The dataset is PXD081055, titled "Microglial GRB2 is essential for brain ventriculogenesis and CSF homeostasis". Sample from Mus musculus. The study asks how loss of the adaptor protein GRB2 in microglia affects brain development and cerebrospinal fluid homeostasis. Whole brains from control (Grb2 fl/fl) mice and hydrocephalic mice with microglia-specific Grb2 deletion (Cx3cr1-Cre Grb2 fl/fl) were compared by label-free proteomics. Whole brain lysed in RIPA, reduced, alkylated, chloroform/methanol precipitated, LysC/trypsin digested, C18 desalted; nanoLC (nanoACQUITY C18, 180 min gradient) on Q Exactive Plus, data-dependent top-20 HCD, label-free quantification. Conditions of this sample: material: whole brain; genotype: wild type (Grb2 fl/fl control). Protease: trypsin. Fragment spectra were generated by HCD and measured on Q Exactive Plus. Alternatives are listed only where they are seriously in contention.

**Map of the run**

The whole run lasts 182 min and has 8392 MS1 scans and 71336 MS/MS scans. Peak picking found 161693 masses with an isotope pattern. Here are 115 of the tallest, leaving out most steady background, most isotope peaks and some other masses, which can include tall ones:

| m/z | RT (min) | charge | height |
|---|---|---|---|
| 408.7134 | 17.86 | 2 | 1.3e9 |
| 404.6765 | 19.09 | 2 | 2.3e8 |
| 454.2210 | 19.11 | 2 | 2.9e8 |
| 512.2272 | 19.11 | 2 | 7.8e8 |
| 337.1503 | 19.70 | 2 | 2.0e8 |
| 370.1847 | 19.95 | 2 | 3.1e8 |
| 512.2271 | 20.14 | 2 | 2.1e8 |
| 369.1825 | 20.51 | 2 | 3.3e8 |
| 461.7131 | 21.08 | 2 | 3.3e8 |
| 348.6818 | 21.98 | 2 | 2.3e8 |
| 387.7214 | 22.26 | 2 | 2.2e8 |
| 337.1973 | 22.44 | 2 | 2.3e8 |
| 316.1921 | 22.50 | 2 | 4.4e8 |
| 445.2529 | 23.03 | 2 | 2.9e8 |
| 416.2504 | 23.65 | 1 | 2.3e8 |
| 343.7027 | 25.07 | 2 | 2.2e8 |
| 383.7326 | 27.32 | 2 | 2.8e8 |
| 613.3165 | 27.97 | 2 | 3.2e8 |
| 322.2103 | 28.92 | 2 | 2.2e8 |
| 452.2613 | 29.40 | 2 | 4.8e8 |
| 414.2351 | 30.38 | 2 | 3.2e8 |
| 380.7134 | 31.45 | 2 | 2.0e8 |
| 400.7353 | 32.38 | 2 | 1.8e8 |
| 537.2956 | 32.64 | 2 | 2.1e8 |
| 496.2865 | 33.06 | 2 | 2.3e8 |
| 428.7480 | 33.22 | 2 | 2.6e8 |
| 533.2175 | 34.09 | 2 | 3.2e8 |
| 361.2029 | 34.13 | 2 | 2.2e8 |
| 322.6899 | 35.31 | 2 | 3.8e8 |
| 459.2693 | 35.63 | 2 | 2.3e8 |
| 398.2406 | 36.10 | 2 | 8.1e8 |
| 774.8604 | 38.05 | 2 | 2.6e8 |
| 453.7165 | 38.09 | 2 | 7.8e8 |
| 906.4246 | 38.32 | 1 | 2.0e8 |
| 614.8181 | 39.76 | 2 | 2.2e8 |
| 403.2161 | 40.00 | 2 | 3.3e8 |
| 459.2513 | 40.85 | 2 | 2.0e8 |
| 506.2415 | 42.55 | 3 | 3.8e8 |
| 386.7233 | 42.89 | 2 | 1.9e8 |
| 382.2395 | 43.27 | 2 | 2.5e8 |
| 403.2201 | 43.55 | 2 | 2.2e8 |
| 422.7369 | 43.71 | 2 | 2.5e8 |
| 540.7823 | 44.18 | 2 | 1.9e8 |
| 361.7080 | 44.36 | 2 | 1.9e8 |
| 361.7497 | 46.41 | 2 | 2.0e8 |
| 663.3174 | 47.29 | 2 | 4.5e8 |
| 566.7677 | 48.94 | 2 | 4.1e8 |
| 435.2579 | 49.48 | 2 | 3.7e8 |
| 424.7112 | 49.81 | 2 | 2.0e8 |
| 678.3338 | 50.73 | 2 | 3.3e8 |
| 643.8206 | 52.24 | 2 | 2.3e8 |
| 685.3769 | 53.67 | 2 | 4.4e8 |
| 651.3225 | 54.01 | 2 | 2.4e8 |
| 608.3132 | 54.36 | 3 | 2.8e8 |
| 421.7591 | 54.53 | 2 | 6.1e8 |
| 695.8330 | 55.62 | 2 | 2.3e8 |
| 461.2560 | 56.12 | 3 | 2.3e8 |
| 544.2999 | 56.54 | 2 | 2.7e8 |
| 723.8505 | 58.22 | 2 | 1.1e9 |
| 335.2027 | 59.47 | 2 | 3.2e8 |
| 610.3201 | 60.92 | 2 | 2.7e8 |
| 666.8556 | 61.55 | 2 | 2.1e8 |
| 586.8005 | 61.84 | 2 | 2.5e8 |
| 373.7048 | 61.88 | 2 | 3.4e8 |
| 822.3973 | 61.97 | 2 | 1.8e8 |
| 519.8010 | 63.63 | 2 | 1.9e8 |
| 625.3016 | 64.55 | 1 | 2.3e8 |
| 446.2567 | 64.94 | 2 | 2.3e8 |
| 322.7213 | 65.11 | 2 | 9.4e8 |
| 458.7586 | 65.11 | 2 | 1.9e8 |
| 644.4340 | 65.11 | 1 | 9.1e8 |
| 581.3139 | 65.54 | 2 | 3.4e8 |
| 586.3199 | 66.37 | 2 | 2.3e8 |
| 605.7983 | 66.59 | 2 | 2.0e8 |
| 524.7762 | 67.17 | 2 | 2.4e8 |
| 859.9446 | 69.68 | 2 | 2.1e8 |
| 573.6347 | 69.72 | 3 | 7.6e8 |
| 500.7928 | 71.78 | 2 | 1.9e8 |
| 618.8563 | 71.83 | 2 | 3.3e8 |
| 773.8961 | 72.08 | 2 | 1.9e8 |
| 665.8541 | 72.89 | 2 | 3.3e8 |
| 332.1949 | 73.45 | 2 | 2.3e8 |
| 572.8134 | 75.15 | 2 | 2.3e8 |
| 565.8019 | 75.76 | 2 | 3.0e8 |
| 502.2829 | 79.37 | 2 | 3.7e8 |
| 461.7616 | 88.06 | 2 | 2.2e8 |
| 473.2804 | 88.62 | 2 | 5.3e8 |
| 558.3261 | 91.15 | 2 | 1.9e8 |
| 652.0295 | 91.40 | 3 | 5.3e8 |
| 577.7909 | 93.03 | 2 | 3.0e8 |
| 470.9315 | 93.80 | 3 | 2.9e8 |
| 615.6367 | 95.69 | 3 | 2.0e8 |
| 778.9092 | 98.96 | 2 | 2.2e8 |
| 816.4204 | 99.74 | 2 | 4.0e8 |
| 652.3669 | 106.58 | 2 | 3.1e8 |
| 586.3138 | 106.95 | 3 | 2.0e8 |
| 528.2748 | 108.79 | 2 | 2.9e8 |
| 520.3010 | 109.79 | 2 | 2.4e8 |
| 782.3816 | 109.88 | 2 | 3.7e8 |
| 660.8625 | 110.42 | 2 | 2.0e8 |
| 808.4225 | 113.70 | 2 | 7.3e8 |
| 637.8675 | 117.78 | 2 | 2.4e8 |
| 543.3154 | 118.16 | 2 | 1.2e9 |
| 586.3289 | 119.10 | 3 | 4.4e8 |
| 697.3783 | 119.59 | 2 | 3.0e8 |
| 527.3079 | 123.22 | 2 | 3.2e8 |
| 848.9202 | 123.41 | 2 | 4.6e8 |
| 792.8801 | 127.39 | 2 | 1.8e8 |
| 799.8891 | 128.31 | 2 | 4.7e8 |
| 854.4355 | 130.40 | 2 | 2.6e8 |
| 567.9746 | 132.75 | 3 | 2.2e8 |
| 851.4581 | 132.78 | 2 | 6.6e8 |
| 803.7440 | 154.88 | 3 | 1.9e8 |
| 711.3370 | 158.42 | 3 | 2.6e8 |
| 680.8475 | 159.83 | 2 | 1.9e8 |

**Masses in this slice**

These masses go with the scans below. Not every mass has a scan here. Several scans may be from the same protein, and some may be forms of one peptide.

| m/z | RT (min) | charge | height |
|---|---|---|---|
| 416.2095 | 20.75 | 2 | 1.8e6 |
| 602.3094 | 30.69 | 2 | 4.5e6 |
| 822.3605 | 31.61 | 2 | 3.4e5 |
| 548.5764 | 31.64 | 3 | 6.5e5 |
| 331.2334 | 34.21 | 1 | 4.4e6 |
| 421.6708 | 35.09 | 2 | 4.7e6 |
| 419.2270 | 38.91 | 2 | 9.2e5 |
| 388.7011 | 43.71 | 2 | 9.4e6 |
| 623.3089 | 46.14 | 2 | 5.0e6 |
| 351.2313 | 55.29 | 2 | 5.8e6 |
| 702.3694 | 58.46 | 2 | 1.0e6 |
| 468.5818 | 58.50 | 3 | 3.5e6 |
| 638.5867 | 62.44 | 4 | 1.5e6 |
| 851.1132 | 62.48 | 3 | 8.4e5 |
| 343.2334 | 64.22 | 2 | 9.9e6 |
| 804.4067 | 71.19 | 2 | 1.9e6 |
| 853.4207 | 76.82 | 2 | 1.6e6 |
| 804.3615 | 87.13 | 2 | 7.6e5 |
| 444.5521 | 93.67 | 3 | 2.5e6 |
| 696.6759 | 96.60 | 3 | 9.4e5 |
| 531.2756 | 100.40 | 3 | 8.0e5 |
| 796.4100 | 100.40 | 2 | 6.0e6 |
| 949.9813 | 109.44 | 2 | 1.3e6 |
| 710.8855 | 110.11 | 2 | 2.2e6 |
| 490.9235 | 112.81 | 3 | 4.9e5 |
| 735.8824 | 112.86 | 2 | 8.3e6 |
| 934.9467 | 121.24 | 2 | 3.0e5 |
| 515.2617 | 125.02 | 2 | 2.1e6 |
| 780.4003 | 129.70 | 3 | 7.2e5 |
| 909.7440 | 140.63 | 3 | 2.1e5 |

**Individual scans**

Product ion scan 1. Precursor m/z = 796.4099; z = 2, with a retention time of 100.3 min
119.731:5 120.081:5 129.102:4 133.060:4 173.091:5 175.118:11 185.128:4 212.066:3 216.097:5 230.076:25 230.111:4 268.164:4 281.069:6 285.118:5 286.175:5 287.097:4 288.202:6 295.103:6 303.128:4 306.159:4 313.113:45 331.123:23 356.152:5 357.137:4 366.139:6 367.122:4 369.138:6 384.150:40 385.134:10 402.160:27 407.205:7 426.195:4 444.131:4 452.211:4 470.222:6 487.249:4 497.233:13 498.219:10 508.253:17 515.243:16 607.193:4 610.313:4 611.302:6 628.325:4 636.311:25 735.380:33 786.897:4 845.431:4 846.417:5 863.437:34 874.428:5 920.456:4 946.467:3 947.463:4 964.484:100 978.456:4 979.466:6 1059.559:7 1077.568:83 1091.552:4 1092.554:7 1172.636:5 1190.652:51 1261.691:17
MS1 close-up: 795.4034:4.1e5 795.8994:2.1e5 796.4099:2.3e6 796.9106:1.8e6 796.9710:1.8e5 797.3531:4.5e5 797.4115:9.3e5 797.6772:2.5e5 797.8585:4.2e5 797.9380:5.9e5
Ranking:
- DNTALLTQVQTTMR: 99%
Source protein: Dynactin subunit 2 (Dctn2, Q99KJ8)
Annotated peaks:
mz,ion
964.484,y8
1077.568,y9
1190.652,y10
313.113,b3-H2O
384.150,b4-H2O
863.437,y7
735.380,y6
402.160,b4
636.311,y5
230.076,b2
331.123,b3
508.253,y4
1261.691,y11
515.243,b5
497.233,b5-H2O
175.118,y1
498.219,b5-NH3
385.134,b4-NH3
1059.559,y9-H2O
407.205,y3
611.302,b6-NH3
216.097,internal NT
1172.636,y10-H2O
846.417,y7-NH3
286.175,internal TAL
173.091,internal TA
268.164,internal TAL-H2O
303.128,a3
306.159,y2
947.463,y8-NH3
610.313,b6-H2O
185.128,internal AL
230.111,internal TQ
845.431,y7-H2O
628.325,b6
487.249,a5
946.467,y8-H2O
212.066,b2-H2O

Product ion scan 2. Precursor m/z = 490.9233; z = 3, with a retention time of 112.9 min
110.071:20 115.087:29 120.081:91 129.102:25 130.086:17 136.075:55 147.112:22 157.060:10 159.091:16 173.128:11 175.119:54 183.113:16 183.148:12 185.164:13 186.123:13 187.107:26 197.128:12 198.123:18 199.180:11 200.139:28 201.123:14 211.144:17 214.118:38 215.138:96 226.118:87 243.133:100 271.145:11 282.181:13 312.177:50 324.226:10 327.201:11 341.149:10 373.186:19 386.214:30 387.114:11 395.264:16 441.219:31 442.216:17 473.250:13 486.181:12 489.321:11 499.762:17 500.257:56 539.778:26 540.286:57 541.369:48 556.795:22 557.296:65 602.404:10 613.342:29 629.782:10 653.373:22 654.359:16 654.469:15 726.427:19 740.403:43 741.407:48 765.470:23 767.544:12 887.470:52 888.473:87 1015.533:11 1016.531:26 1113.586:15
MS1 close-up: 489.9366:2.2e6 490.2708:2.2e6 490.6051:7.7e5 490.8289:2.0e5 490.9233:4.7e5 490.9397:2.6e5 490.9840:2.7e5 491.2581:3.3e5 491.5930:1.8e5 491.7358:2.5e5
Ranking:
- SDDSVIQLLNPNR: 90%
Source protein: Cell adhesion molecule 1 (Cadm1, Q8R5M8)
Annotated peaks:
mz,ion
500.257,y4
175.119,y1
386.214,y3
613.342,y5
726.427,y6
486.181,b5-H2O
387.114,b4-H2O

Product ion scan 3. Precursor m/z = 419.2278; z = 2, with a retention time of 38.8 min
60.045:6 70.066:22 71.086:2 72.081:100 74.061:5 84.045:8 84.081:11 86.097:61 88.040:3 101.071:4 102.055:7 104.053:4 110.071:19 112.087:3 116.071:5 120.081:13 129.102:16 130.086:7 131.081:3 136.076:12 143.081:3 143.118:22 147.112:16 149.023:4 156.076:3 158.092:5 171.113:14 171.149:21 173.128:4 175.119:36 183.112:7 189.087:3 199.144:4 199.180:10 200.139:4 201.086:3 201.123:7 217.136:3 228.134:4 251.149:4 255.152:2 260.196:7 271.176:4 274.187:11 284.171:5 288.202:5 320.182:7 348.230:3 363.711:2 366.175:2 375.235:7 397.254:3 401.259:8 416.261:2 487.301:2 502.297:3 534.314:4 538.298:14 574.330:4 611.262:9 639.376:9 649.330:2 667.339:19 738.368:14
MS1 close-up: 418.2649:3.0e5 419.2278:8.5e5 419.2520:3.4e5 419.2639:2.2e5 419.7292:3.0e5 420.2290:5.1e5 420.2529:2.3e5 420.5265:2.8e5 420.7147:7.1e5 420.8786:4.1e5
Ranking:
- VAEYTVR: 99%
Source protein: DnaJ homolog subfamily C member 3 (Dnajc3, Q91YW3)
Annotated peaks:
mz,ion
72.081,immonium V
175.119,y1
143.118,a2
667.339,y5
538.298,y4
171.113,b2
136.076,immonium Y
274.187,y2
84.045,immonium E-H2O
183.112,internal TV-H2O
375.235,y3
102.055,immonium E
201.123,internal TV
74.061,immonium T
158.092,y1-NH3
173.128,internal TV-CO
201.086,internal AE
112.087,immonium R-NH3
649.330,y5-H2O

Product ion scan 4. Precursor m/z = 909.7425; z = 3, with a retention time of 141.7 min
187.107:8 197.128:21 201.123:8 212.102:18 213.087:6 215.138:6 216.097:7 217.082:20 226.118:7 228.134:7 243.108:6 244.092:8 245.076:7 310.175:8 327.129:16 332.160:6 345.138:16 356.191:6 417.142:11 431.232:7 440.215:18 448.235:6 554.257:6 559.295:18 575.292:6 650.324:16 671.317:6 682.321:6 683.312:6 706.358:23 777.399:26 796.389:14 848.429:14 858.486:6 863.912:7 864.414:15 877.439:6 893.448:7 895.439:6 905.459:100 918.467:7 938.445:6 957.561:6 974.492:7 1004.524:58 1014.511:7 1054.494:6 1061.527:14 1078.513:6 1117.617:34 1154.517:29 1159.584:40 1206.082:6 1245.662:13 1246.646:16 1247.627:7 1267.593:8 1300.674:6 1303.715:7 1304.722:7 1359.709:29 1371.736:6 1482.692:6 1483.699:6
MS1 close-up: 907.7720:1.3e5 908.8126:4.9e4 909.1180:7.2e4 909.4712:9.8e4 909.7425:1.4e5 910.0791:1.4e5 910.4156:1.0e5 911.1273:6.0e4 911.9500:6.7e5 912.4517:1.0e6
Ranking:
- DESEETVPNPFSQLTDQELEEYK: 90%
Source protein: Beta-adducin (Add2, Q9QYB8)
Annotated peaks:
mz,ion
1154.517,y9
217.082,a2
864.414,y14++ 13C
310.175,y2
1267.593,y10
863.912,y14++
245.076,b2
1483.699,y12 13C
1482.692,y12
938.445,y7
Probably mixed in: ENTLNQLVGAAFGAAGQR, charge 2, m/z 908.97; its peaks: b2 244.092, b3 345.138, y4 431.232, y6 559.295, y7 706.358, y8 777.399, y10 905.459, y11 1004.524, y13 1245.662, y14 1359.709

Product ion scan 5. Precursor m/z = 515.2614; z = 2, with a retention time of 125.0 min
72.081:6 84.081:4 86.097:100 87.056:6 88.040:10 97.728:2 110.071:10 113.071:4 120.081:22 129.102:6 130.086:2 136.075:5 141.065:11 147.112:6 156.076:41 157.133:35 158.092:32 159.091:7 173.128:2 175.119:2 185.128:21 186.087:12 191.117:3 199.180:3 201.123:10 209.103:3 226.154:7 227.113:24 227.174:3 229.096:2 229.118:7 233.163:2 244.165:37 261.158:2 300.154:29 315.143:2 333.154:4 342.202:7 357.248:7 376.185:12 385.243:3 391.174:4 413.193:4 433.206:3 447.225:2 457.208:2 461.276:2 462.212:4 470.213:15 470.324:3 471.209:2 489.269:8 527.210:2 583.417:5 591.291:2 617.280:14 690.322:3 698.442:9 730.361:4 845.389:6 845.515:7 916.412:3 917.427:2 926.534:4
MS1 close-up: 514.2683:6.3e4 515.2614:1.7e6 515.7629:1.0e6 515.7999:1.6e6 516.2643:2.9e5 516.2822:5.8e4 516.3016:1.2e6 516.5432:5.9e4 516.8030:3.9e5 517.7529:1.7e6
Ranking:
- LADLFGWAH: 99%
Source protein: Gamma-adducin (Add3, Q9QYB5)
Annotated peaks:
mz,ion
86.097,immonium L/I
156.076,y1
157.133,a2
300.154,b3
227.113,y2
120.081,immonium F
185.128,b2
470.213,y4
617.280,y5
376.185,internal DLF
110.071,immonium H
201.123,internal DL-CO
88.040,immonium D
159.091,immonium W
229.118,internal DL
845.389,y7
730.361,y6
391.174,internal FGW
413.193,y3
462.212,internal FGWA
209.103,y2-H2O
433.206,internal DLFG
447.225,internal ADLF
315.143,internal GWA
233.163,internal LF-CO
261.158,internal LF

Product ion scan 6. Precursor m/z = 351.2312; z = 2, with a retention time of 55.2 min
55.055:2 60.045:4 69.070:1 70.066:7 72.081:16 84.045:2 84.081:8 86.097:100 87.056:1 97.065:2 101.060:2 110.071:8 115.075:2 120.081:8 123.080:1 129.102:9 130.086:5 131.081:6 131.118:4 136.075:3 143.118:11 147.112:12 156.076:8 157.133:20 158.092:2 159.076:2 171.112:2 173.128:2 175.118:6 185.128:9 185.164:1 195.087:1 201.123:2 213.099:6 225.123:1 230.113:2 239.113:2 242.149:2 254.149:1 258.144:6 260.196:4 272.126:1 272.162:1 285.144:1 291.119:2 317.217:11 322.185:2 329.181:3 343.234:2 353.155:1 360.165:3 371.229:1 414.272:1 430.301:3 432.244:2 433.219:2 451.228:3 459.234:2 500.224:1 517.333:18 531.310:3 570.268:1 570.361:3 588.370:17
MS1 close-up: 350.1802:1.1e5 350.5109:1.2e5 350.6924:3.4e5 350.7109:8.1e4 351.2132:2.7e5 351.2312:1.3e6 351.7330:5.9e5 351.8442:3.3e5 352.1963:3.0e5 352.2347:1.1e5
Ranking:
- LASLGLK: 98%
Source protein: Serine/threonine-protein phosphatase PGAM5, mitochondrial (Pgam5, Q8BX10) (or a close relative)
Annotated peaks:
mz,ion
86.097,immonium L/I
157.133,a2
517.333,y5
588.370,y6
147.112,y1
317.217,y3
143.118,internal LG-CO
129.102,y1-H2O
185.128,b2
84.081,immonium K-NH3
258.144,internal SLG
131.081,internal AS-CO
130.086,y1-NH3
260.196,y2
60.045,immonium S
430.301,y4
329.181,internal ASLG
570.361,y6-H2O
201.123,internal SL
171.112,internal LG
173.128,internal SL-CO
159.076,internal AS
254.149,b3-H2O
272.162,b3
371.229,internal SLGL

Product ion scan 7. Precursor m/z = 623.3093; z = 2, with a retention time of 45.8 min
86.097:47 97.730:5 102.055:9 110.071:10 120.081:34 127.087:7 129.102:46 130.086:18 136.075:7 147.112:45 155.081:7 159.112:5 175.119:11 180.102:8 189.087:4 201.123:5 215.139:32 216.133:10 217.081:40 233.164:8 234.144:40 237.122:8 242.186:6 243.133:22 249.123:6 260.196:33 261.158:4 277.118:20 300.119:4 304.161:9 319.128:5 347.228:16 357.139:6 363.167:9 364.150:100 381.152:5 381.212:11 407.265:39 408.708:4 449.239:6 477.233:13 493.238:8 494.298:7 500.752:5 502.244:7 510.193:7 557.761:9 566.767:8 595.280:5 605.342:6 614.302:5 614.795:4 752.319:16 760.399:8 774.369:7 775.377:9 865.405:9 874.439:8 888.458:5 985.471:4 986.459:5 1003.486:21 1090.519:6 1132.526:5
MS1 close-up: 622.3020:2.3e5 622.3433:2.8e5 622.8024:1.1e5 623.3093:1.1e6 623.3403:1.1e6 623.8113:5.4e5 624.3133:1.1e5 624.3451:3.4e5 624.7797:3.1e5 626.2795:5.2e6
Ranking:
- LEENHELFSK: 99%
Source protein: Gamma-adducin (Add3, Q9QYB5)
Annotated peaks:
mz,ion
86.097,immonium L/I
129.102,y1-H2O
147.112,y1
234.144,y2
120.081,immonium F
215.139,a2
243.133,b2
1003.486,y8
130.086,y1-NH3
752.319,b6
477.233,internal ELFS
381.212,y3
110.071,immonium H
216.133,y2-H2O
865.405,b7
102.055,immonium E
557.761,y9-H2O++
566.767,y9++
874.439,y7
760.399,y6
493.238,y8-H2O++
233.164,internal LF-CO
494.298,y4
510.193,internal EENH
502.244,y8++
1132.526,y9
986.459,y8-NH3
614.302,precursor-H2O++
381.152,internal ENH
261.158,internal LF
614.795,precursor-NH3++
985.471,y8-H2O

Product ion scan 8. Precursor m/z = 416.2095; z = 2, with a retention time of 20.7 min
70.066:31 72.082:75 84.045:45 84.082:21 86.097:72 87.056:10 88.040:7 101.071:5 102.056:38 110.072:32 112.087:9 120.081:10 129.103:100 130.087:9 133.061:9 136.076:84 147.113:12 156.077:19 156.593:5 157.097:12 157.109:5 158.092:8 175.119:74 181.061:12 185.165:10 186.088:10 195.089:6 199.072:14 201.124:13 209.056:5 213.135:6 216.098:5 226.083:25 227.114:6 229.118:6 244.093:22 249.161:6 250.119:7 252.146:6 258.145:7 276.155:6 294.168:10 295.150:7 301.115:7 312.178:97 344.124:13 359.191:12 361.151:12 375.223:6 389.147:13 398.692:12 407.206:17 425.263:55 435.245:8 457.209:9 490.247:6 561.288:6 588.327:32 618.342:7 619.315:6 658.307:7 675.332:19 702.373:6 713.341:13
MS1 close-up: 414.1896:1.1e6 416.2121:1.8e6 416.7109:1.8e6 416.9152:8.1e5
Ranking:
- GVNADVEK: 90%
Source protein: DnaJ homolog subfamily C member 3 (Dnajc3, Q91YW3)
Annotated peaks:
mz,ion
129.103,a2
72.082,immonium V
84.045,immonium E-H2O
102.056,immonium E
84.082,immonium K-NH3
675.332,y6
407.206,precursor-H2O++
157.097,b2
147.113,y1
87.056,immonium N
130.087,y1-NH3
457.209,b5
88.040,immonium D
258.145,y2-H2O
301.115,internal NAD
658.307,y6-NH3
490.247,y4
276.155,y2
375.223,y3
561.288,y5

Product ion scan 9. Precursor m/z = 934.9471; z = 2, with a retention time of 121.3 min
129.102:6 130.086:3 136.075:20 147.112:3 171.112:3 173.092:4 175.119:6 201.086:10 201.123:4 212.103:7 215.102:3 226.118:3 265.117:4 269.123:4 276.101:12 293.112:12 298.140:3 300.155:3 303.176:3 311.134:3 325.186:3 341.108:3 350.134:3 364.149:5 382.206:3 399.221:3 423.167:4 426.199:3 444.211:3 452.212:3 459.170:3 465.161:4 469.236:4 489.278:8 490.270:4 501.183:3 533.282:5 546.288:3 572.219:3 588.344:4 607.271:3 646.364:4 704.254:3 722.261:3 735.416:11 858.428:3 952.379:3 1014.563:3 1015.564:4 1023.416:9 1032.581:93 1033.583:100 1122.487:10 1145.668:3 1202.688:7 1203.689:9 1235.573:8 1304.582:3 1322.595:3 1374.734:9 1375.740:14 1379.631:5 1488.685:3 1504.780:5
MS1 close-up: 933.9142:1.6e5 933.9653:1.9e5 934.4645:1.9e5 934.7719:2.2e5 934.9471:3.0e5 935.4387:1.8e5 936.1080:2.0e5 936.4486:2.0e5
Ranking:
- VDDEMPQHAVLSGPNLF: 90%
Source protein: Cell adhesion molecule 1 (Cadm1, Q8R5M8)
Annotated peaks:
mz,ion
1122.487,b10
1023.416,b9
1235.573,b11
1379.631,b13
490.270,y4
1304.582,b12-H2O
215.102,b2
952.379,b8
1322.595,b12
459.170,b4

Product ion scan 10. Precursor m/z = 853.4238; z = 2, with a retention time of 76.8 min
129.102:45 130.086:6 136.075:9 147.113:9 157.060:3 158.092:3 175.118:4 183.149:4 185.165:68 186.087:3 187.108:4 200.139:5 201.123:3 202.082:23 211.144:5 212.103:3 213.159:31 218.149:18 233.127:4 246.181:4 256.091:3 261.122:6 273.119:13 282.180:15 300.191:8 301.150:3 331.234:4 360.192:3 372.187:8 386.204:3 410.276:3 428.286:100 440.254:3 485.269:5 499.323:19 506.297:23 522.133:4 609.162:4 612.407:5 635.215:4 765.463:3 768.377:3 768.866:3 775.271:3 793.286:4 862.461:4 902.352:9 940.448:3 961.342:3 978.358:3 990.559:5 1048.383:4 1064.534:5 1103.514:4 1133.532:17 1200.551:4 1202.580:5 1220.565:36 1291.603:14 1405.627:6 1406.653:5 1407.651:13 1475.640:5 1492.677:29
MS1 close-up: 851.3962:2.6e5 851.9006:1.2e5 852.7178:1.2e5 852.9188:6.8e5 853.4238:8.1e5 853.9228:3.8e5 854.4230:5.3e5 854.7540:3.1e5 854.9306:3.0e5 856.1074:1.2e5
Ranking:
- GLKPMDSN[+0.9840]GLADPYVK: 65%
Source protein: Rabphilin-3A (Rph3a, P47708), if the peptide is right
Annotated peaks:
mz,ion
129.102,y1-H2O
506.297,y4
282.180,b3-NH3
1407.651,y13
136.075,immonium Y
147.113,y1
130.086,y1-NH3
1064.534,y10
862.461,y8
246.181,y2
1200.551,b12
768.377,y14++

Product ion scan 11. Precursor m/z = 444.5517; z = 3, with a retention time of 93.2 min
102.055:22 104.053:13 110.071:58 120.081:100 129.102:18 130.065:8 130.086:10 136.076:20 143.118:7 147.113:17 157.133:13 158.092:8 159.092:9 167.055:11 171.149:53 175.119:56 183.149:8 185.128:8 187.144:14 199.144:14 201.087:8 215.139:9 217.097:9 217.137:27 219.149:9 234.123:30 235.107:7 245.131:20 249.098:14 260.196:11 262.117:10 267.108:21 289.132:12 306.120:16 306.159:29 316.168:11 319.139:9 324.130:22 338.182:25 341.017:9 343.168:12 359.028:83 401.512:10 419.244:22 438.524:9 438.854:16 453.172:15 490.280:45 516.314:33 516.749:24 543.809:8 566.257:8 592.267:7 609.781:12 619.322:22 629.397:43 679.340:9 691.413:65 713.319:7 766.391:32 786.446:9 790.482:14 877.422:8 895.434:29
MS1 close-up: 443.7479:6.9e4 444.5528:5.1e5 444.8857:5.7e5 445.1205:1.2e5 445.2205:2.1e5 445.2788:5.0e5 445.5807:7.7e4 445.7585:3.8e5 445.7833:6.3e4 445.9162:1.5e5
Ranking:
- LGEHEFEALMR: 99%
Source protein: Beta-adducin (Add2, Q9QYB8)
Annotated peaks:
mz,ion
120.081,immonium F
110.071,immonium H
175.119,y1
490.280,y4
766.391,y6
306.159,y2
895.434,y7
516.749,y8++
324.130,internal GEH
619.322,y5
102.055,immonium E
419.244,y3
306.120,internal GEH-H2O
453.172,internal GEHE
104.053,immonium M
609.781,y10++
289.132,y2-NH3
316.168,internal ALM
877.422,y7-H2O
158.092,y1-NH3
566.257,b5
713.319,b6
143.118,a2

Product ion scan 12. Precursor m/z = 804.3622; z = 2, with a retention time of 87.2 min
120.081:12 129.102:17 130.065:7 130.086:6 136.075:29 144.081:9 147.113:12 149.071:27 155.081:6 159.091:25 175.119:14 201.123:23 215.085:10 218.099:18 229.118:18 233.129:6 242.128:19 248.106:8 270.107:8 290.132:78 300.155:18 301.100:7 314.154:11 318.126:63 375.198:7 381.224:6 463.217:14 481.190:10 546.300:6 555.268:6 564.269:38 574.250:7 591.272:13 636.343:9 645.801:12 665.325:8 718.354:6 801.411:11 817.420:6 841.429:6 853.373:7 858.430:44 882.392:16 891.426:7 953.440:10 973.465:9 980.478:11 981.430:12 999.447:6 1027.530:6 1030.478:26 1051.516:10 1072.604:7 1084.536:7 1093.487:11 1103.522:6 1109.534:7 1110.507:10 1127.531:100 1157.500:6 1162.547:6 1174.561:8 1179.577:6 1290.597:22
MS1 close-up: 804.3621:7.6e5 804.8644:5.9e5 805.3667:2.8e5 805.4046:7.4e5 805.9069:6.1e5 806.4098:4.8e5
Ranking:
- WMYPGDGPLQSNDK: 99%
Source protein: Rabphilin-3A (Rph3a, P47708)
Annotated peaks:
mz,ion
1127.531,y11
290.132,a2
318.126,b2
858.430,y8
564.269,y11++
136.075,immonium Y
1030.478,y10
159.091,immonium W
1290.597,y12
129.102,y1-H2O
463.217,y4
591.272,y5
147.113,y1
645.801,y12++
801.411,y7
1110.507,y11-NH3
481.190,b3
973.465,y9
270.107,internal PGD
574.250,y5-NH3
155.081,internal PG
130.086,y1-NH3
999.447,b9-H2O
555.268,y11-H2O++

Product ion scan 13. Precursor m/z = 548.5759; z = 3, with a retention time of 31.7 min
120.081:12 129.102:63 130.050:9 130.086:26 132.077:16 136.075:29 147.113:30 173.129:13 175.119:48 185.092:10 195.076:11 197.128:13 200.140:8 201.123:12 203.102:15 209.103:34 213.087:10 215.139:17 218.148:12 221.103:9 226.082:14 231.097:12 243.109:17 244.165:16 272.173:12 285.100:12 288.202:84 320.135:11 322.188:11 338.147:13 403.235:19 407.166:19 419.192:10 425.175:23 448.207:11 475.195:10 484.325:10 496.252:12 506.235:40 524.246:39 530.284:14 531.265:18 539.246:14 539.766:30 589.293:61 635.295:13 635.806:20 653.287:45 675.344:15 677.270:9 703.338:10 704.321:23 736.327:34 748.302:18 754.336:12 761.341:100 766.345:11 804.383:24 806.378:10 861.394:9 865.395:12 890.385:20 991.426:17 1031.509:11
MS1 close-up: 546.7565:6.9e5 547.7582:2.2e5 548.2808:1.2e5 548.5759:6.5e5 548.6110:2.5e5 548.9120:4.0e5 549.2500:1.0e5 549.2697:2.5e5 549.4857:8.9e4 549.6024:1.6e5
Ranking:
- HAESVETEGDGEDLR: 99%
Source protein: RWD domain-containing protein 2A (Rwdd2a, Q9D9S3)
Annotated peaks:
mz,ion
761.341,y7
288.202,y2
589.293,y5
175.119,y1
653.287,b6
506.235,b5-H2O
524.246,b5
209.103,b2
736.327,b7-H2O
425.175,b4
704.321,y6
890.385,y8
407.166,b4-H2O
991.426,y9
203.102,internal ET-CO
338.147,b3
496.252,a5
231.097,internal ET
754.336,b7
320.135,b3-H2O
213.087,internal ET-H2O

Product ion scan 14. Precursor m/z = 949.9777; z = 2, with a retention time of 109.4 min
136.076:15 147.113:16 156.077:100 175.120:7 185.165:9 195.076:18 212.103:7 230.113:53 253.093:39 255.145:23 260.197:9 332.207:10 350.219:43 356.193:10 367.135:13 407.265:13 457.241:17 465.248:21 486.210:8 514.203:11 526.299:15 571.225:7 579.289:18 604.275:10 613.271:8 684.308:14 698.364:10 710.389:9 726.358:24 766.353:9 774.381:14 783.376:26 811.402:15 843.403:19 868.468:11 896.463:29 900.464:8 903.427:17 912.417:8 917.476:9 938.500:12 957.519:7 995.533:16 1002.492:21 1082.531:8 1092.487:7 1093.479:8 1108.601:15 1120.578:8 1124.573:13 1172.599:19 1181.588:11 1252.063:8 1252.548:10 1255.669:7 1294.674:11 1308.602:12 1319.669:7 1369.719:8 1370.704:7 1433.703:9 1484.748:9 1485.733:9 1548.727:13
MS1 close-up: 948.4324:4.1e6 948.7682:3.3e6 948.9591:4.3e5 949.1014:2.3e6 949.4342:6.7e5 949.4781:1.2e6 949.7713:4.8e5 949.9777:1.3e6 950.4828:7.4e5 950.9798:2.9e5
Ranking: not identified

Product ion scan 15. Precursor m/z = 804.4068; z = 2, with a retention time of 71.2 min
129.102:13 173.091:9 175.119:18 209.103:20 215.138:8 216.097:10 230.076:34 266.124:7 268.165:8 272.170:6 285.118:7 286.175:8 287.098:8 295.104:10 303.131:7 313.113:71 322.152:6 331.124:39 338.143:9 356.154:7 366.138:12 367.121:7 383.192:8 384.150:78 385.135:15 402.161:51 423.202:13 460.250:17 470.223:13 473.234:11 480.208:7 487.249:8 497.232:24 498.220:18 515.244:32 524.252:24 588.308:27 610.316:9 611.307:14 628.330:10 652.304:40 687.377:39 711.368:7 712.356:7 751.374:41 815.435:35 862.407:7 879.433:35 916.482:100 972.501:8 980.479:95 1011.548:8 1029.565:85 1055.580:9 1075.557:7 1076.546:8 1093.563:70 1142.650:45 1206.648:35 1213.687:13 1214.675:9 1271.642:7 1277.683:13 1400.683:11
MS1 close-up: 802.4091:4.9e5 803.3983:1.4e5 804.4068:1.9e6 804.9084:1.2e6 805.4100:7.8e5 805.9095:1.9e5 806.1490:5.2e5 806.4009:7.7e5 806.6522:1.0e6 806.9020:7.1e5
Compared with scan 1, the neutral mass is about 15.99 Da heavier. The peaks in common include that scan's b2, b3, b4, b5, b6 and y1. Moved by the same mass: that scan's y2 to 322.152, y3 to 423.202, y4 to 524.252, y5 to 652.304, y6 to 751.374.
Ranking:
- DNTALLTQVQTTM[+15.9949]R: 99%
Source protein: Dynactin subunit 2 (Dctn2, Q99KJ8)
Annotated peaks:
mz,ion
916.482,y8-CH4SO
980.479,y8
1029.565,y9-CH4SO
384.150,b4-H2O
313.113,b3-H2O
1093.563,y9
402.161,b4
1142.650,y10-CH4SO
751.374,y6
652.304,y5
331.124,b3
687.377,y6-CH4SO
879.433,y7
815.435,y7-CH4SO
1206.648,y10
230.076,b2
515.244,b5
588.308,y5-CH4SO
497.232,b5-H2O
524.252,y4
498.220,b5-NH3
175.119,y1
460.250,y4-CH4SO
385.135,b4-NH3
611.307,b6-NH3
1213.687,y11-CH4SO
1277.683,y11
423.202,y3
628.330,b6
216.097,internal NT
610.316,b6-H2O
173.091,internal TA
1076.546,y9-NH3
487.249,a5
215.138,internal LT
268.165,internal TAL-H2O
286.175,internal TAL
303.131,a3
711.368,b7-H2O
1075.557,y9-H2O
862.407,y7-NH3
712.356,b7-NH3
322.152,y2

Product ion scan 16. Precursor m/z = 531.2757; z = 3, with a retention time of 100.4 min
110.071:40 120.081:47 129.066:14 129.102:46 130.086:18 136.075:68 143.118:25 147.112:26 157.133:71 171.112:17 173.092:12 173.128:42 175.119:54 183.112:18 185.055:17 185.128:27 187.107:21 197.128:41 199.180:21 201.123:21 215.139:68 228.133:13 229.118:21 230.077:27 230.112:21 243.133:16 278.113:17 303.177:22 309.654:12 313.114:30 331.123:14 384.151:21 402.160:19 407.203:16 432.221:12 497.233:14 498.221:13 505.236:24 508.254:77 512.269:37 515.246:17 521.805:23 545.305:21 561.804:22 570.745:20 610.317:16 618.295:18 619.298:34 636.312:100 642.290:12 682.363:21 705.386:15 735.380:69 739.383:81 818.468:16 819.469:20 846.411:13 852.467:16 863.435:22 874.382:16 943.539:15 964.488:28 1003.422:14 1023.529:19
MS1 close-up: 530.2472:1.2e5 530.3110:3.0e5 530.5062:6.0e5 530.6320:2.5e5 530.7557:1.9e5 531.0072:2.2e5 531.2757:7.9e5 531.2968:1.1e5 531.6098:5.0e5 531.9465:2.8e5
Same neutral mass as scan 1, at another charge and at about the same time. Recurring here: scan 1's b5, y1, y3, y4, y5, y6, y7 and y8.
Ranking:
- DNTALLTQVQTTMR: 99%
Source protein: Dynactin subunit 2 (Dctn2, Q99KJ8)
Annotated peaks:
mz,ion
636.312,y5
508.254,y4
735.380,y6
175.119,y1
313.114,b3-H2O
964.488,y8
230.077,b2
863.435,y7
384.151,b4-H2O
402.160,b4
618.295,y5-H2O
515.246,b5
407.203,y3
610.317,b6-H2O
497.233,b5-H2O
331.123,b3
846.411,y7-NH3
498.221,b5-NH3
432.221,y7++
309.654,y5-H2O++

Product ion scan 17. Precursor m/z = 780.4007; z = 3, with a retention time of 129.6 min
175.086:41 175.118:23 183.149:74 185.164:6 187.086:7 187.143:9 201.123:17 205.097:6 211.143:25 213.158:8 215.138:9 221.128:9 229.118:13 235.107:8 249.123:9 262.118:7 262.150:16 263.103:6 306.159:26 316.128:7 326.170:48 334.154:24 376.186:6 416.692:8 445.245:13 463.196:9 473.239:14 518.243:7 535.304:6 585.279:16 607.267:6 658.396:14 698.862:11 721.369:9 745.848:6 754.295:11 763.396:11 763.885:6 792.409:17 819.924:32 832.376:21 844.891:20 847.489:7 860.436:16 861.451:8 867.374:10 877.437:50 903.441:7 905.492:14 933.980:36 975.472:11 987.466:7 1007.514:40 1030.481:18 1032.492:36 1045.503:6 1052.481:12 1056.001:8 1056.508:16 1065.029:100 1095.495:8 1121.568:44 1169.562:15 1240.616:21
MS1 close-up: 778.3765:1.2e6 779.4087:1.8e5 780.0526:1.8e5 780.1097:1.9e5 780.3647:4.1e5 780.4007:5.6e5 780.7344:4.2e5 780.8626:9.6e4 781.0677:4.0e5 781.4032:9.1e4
Ranking:
- PLDFLDLERPLPTPQSEESR: 99%
Source protein: Mitochondrial fission factor (Mff, Q6PCP5)
Annotated peaks:
mz,ion
1065.029,y18++
183.149,a2
877.437,y15++
326.170,b3
1121.568,y19++
1007.514,y17++
933.980,y16++
819.924,y14++
211.143,b2
175.118,y1
832.376,y7
1240.616,y11
1030.481,y9
201.123,internal LD-CO
262.150,y2
1056.508,y18-NH3++
473.239,b4
445.245,a4
229.118,internal LD
698.862,y12++
416.692,y7++
235.107,internal DF-CO
376.186,internal LDF
263.103,internal DF
607.267,y5

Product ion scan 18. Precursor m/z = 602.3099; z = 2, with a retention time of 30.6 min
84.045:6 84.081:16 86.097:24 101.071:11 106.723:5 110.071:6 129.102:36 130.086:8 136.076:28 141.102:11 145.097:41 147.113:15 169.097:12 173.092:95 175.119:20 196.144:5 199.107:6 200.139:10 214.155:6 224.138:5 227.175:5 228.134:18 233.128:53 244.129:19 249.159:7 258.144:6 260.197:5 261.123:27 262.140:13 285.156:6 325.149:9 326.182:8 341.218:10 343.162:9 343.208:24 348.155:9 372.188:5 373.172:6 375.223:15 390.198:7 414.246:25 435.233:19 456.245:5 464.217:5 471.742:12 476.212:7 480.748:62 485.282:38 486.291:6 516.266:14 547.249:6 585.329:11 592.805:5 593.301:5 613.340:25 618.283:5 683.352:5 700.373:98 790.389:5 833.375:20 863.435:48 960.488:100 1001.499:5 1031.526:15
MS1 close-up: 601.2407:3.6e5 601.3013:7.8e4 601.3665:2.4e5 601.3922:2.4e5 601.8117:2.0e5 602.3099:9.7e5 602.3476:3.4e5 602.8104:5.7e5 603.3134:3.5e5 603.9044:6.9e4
Ranking:
- TAAPYSQAAPAR: 99%
Source protein: Rabphilin-3A (Rph3a, P47708)
Annotated peaks:
mz,ion
960.488,y9
700.373,y7
173.092,b2
480.748,y9++
233.128,internal PY-CO
863.435,y8
145.097,a2
485.282,y5
136.076,immonium Y
261.123,internal PY
414.246,y4
613.340,y6
343.208,y3
175.119,y1
244.129,b3
1031.526,y10
516.266,y10++
471.742,y9-H2O++
169.097,internal AP
101.071,immonium Q
141.102,internal AP-CO
348.155,internal PYS
326.182,y3-NH3
476.212,internal PYSQ
84.045,immonium Q-NH3
547.249,internal PYSQA
683.352,y7-NH3
593.301,precursor-H2O++
618.283,internal PYSQAA

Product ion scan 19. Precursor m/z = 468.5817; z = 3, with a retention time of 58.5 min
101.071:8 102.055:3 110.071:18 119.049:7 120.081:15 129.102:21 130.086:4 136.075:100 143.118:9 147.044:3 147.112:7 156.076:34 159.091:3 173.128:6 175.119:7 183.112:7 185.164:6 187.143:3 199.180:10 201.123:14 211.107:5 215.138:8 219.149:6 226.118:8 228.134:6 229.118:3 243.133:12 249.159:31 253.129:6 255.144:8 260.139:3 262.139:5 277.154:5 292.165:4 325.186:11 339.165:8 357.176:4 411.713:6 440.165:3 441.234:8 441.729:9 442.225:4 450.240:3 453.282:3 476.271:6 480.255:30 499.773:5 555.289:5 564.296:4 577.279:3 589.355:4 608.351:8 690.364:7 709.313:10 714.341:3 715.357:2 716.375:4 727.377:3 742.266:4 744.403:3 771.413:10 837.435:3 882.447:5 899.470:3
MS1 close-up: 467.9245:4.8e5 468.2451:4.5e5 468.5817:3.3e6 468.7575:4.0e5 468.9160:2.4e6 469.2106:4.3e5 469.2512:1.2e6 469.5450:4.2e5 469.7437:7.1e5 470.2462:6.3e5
Ranking:
- YLEVQYKPQVH: 99%
Source protein: Cell adhesion molecule 1 (Cadm1, Q8R5M8)
Annotated peaks:
mz,ion
136.075,immonium Y
156.076,y1
249.159,a2
480.255,y4
110.071,immonium H
201.123,internal EV-CO
243.133,internal LE
325.186,internal PQV
771.413,y6
441.729,y7-NH3++
255.144,y2
215.138,internal LE-CO
226.118,internal PQ
339.165,internal EVQ-H2O
608.351,y5
101.071,immonium Q
228.134,internal VQ
277.154,b2
211.107,internal EV-H2O
882.447,y7-NH3
499.773,y8++
555.289,y9-H2O++
357.176,internal EVQ
292.165,internal YK
564.296,y9++
453.282,internal KPQV
229.118,internal EV
899.470,y7
102.055,immonium E
450.240,y7++

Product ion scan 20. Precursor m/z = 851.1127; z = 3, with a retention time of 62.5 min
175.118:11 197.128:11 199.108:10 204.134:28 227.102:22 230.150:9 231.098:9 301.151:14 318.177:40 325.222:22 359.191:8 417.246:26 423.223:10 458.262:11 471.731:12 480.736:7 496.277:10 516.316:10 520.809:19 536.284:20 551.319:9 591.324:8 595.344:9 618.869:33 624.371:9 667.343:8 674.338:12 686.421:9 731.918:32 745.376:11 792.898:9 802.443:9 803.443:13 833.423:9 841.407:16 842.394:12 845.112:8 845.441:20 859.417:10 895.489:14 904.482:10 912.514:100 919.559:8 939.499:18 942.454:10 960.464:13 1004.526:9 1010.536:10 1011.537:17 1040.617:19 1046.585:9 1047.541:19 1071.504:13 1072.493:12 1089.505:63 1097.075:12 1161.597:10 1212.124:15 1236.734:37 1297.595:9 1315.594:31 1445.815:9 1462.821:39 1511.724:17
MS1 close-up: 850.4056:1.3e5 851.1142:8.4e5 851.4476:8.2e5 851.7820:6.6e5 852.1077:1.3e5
Ranking:
- KTEVSEANTEPEPVKPEGLVVNGK: 99%
Source protein: Beta-adducin (Add2, Q9QYB8)
Annotated peaks:
mz,ion
912.514,y9
1089.505,b10
318.177,y3
1462.821,y14
1236.734,y12
618.869,y12++
731.918,y14++
1315.594,b12
204.134,y2
417.246,y4
227.102,internal EP
325.222,internal PVK
845.441,precursor-NH3+++
1047.541,y20++
520.809,y10++
1040.617,y10
939.499,y18++
1511.724,b14
841.407,b8-H2O
1212.124,y23++
895.489,y9-NH3
301.151,y3-NH3
960.464,b9
1071.504,b10-H2O
842.394,b8-NH3
1097.075,y21++
674.338,b6
471.731,b9-H2O++
197.128,internal PV
458.262,b4
745.376,b7
516.316,y5
859.417,b8
496.277,internal PEGLV
1161.597,y22++
942.454,b9-H2O
199.108,internal EP-CO
423.223,internal PEPV
595.344,internal PEGLVV
230.150,b2
686.421,y7
231.098,internal TE
551.319,internal PEPVK
1445.815,y14-NH3
1297.595,b12-H2O
845.112,precursor-H2O+++
359.191,b3
480.736,b9++

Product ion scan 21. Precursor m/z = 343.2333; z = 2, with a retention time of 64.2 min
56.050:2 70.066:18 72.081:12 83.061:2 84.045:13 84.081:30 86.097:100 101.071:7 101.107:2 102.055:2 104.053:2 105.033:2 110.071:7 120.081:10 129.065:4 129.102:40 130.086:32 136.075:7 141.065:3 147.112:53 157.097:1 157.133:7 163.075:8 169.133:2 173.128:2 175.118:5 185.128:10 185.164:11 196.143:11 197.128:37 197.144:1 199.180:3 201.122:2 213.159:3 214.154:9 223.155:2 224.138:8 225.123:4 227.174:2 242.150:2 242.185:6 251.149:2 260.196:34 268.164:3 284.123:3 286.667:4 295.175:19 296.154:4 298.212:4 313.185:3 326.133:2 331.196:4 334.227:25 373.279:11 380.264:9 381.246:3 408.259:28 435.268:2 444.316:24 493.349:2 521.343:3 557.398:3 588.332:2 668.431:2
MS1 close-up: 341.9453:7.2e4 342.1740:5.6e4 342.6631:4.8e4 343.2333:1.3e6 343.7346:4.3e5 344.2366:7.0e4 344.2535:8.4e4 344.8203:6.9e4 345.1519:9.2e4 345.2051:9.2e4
Ranking:
- AGIALIK: 98%
Source protein: Nicotinamide phosphoribosyltransferase (Nampt, Q99KQ4)
Annotated peaks:
mz,ion
86.097,immonium L/I
147.112,y1
129.102,y1-H2O
260.196,y2
130.086,y1-NH3
84.081,immonium K-NH3
408.259,b5-H2O
334.227,precursor-H2O++
444.316,y4
295.175,b4-H2O
373.279,y3
185.128,internal IA
214.154,a3
224.138,b3-H2O
101.071,a2
157.133,internal IA-CO
242.185,y2-H2O
129.065,b2
298.212,internal IAL
199.180,internal LI-CO
521.343,b6-H2O
313.185,b4
557.398,y5
101.107,immonium K
242.150,b3
227.174,internal LI

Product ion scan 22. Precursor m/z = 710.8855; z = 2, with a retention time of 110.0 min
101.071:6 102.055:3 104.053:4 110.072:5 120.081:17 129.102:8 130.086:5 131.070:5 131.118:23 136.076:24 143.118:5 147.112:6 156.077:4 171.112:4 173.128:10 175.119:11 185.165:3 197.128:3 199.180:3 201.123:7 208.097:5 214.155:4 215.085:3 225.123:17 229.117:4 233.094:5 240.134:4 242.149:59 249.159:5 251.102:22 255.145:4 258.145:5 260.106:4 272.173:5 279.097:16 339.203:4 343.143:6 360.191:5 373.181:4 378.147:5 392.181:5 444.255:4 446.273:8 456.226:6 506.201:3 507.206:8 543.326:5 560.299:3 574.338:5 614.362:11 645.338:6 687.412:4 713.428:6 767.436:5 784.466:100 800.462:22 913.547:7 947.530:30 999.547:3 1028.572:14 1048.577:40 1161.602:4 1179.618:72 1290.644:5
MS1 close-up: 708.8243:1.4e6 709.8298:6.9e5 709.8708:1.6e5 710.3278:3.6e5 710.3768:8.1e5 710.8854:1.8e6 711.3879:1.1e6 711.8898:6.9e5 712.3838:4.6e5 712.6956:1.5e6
Ranking:
- IQMTYPLQGLTR: 99%
Source protein: Cell adhesion molecule 1 (Cadm1, Q8R5M8)
Annotated peaks:
mz,ion
784.466,y7
1179.618,y10
242.149,b2
1048.577,y9
947.530,y8
136.076,immonium Y
225.123,b2-NH3
175.119,y1
446.273,y4
101.071,immonium Q
645.338,y11-H2O++
456.226,b4-H2O
767.436,y7-NH3
143.118,internal GL-CO
1290.644,y11-NH3
233.094,internal MT
214.155,a2
687.412,y6
104.053,immonium M
171.112,internal GL
339.203,internal PLQ
1161.602,y10-H2O
260.106,internal QM
215.085,internal MT-H2O

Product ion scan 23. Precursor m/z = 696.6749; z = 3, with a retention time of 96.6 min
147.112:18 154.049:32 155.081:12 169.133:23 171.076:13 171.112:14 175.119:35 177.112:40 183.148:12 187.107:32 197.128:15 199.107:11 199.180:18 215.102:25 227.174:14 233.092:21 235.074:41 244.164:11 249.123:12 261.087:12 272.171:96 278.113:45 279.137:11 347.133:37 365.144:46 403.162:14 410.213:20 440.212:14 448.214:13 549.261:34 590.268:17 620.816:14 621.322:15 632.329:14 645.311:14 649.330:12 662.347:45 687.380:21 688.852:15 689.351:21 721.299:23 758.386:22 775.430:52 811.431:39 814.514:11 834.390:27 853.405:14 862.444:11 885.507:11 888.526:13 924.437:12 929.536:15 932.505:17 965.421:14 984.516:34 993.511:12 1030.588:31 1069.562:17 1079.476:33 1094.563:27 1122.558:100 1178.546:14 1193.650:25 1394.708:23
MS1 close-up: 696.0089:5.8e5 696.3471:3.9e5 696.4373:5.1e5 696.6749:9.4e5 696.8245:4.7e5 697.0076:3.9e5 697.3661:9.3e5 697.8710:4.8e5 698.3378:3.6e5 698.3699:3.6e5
Ranking:
- SM[+15.9949]MTPINDLHTADSLNLAK: 75%
Source protein: Beta-adducin (Add2, Q9QYB8), if the peptide is right
Annotated peaks:
mz,ion
235.074,b2
811.431,y15++
147.112,y1
1069.562,y10
932.505,y9
403.162,b4-CH4SO
171.076,b2-CH4SO
649.330,y12++

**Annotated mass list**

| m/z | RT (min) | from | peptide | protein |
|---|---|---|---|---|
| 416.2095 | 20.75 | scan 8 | GVNADVEK | Dnajc3 |
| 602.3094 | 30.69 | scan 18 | TAAPYSQAAPAR | Rph3a |
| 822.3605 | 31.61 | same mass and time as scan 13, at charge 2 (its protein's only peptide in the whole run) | HAESVETEGDGEDLR | Rwdd2a (rests on one peptide) |
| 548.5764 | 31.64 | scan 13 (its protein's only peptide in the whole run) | HAESVETEGDGEDLR | Rwdd2a (rests on one peptide) |
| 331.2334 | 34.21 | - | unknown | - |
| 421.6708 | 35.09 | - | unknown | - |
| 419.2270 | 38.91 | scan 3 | VAEYTVR | Dnajc3 |
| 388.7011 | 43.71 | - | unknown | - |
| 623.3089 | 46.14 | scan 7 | LEENHELFSK | Add3 |
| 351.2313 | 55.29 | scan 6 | LASLGLK | Pgam5 (or a close relative) |
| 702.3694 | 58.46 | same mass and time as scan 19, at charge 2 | YLEVQYKPQVH | Cadm1 |
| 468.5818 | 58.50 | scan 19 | YLEVQYKPQVH | Cadm1 |
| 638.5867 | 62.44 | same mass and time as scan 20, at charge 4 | KTEVSEANTEPEPVKPEGLVVNGK | Add2 |
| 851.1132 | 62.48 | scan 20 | KTEVSEANTEPEPVKPEGLVVNGK | Add2 |
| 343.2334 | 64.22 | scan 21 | AGIALIK | Nampt |
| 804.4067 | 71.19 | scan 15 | DNTALLTQVQTTM[+15.9949]R | Dctn2 |
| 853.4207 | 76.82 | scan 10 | GLKPMDSN[+0.9840]GLADPYVK (uncertain) | Rph3a, if the peptide is right |
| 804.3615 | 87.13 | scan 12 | WMYPGDGPLQSNDK | Rph3a |
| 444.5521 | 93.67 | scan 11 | LGEHEFEALMR | Add2 |
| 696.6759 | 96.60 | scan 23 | SM[+15.9949]MTPINDLHTADSLNLAK (uncertain) | Add2, if the peptide is right |
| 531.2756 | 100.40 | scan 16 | DNTALLTQVQTTMR | Dctn2 |
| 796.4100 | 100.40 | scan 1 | DNTALLTQVQTTMR | Dctn2 |
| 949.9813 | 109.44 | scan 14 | unknown | - |
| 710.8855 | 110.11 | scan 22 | IQMTYPLQGLTR | Cadm1 |
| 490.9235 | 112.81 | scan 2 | SDDSVIQLLNPNR | Cadm1 |
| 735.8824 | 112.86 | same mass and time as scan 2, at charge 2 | SDDSVIQLLNPNR | Cadm1 |
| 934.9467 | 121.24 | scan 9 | VDDEMPQHAVLSGPNLF | Cadm1 |
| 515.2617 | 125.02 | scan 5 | LADLFGWAH | Add3 |
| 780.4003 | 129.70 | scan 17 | PLDFLDLERPLPTPQSEESR | Mff |
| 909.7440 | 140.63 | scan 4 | DESEETVPNPFSQLTDQELEEYK | Add2 |

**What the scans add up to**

- Scans 2, 9, 19 and 22: 4 peptides of Cell adhesion molecule 1 (Cadm1, Q8R5M8). These scans cover residues 72-84, 239-261 and 286-302 of its 456 residues.
- Scans 3 and 8: 2 peptides of DnaJ homolog subfamily C member 3 (Dnajc3, Q91YW3). These scans cover residues 32-39 and 301-307 of its 504 residues.
- Scans 4, 11 and 20: 3 peptides of Beta-adducin (Add2, Q9QYB8). These scans cover residues 360-370, 547-569 and 628-651 of its 725 residues. Scan 23 may belong here too.
- Scans 5 and 7: 2 peptides of Gamma-adducin (Add3, Q9QYB5). These scans cover residues 147-155 and 608-617 of its 706 residues.
- Scans 12 and 18: 2 peptides of Rabphilin-3A (Rph3a, P47708). These scans cover residues 9-22 and 346-357 of its 681 residues. Scan 10 may belong here too.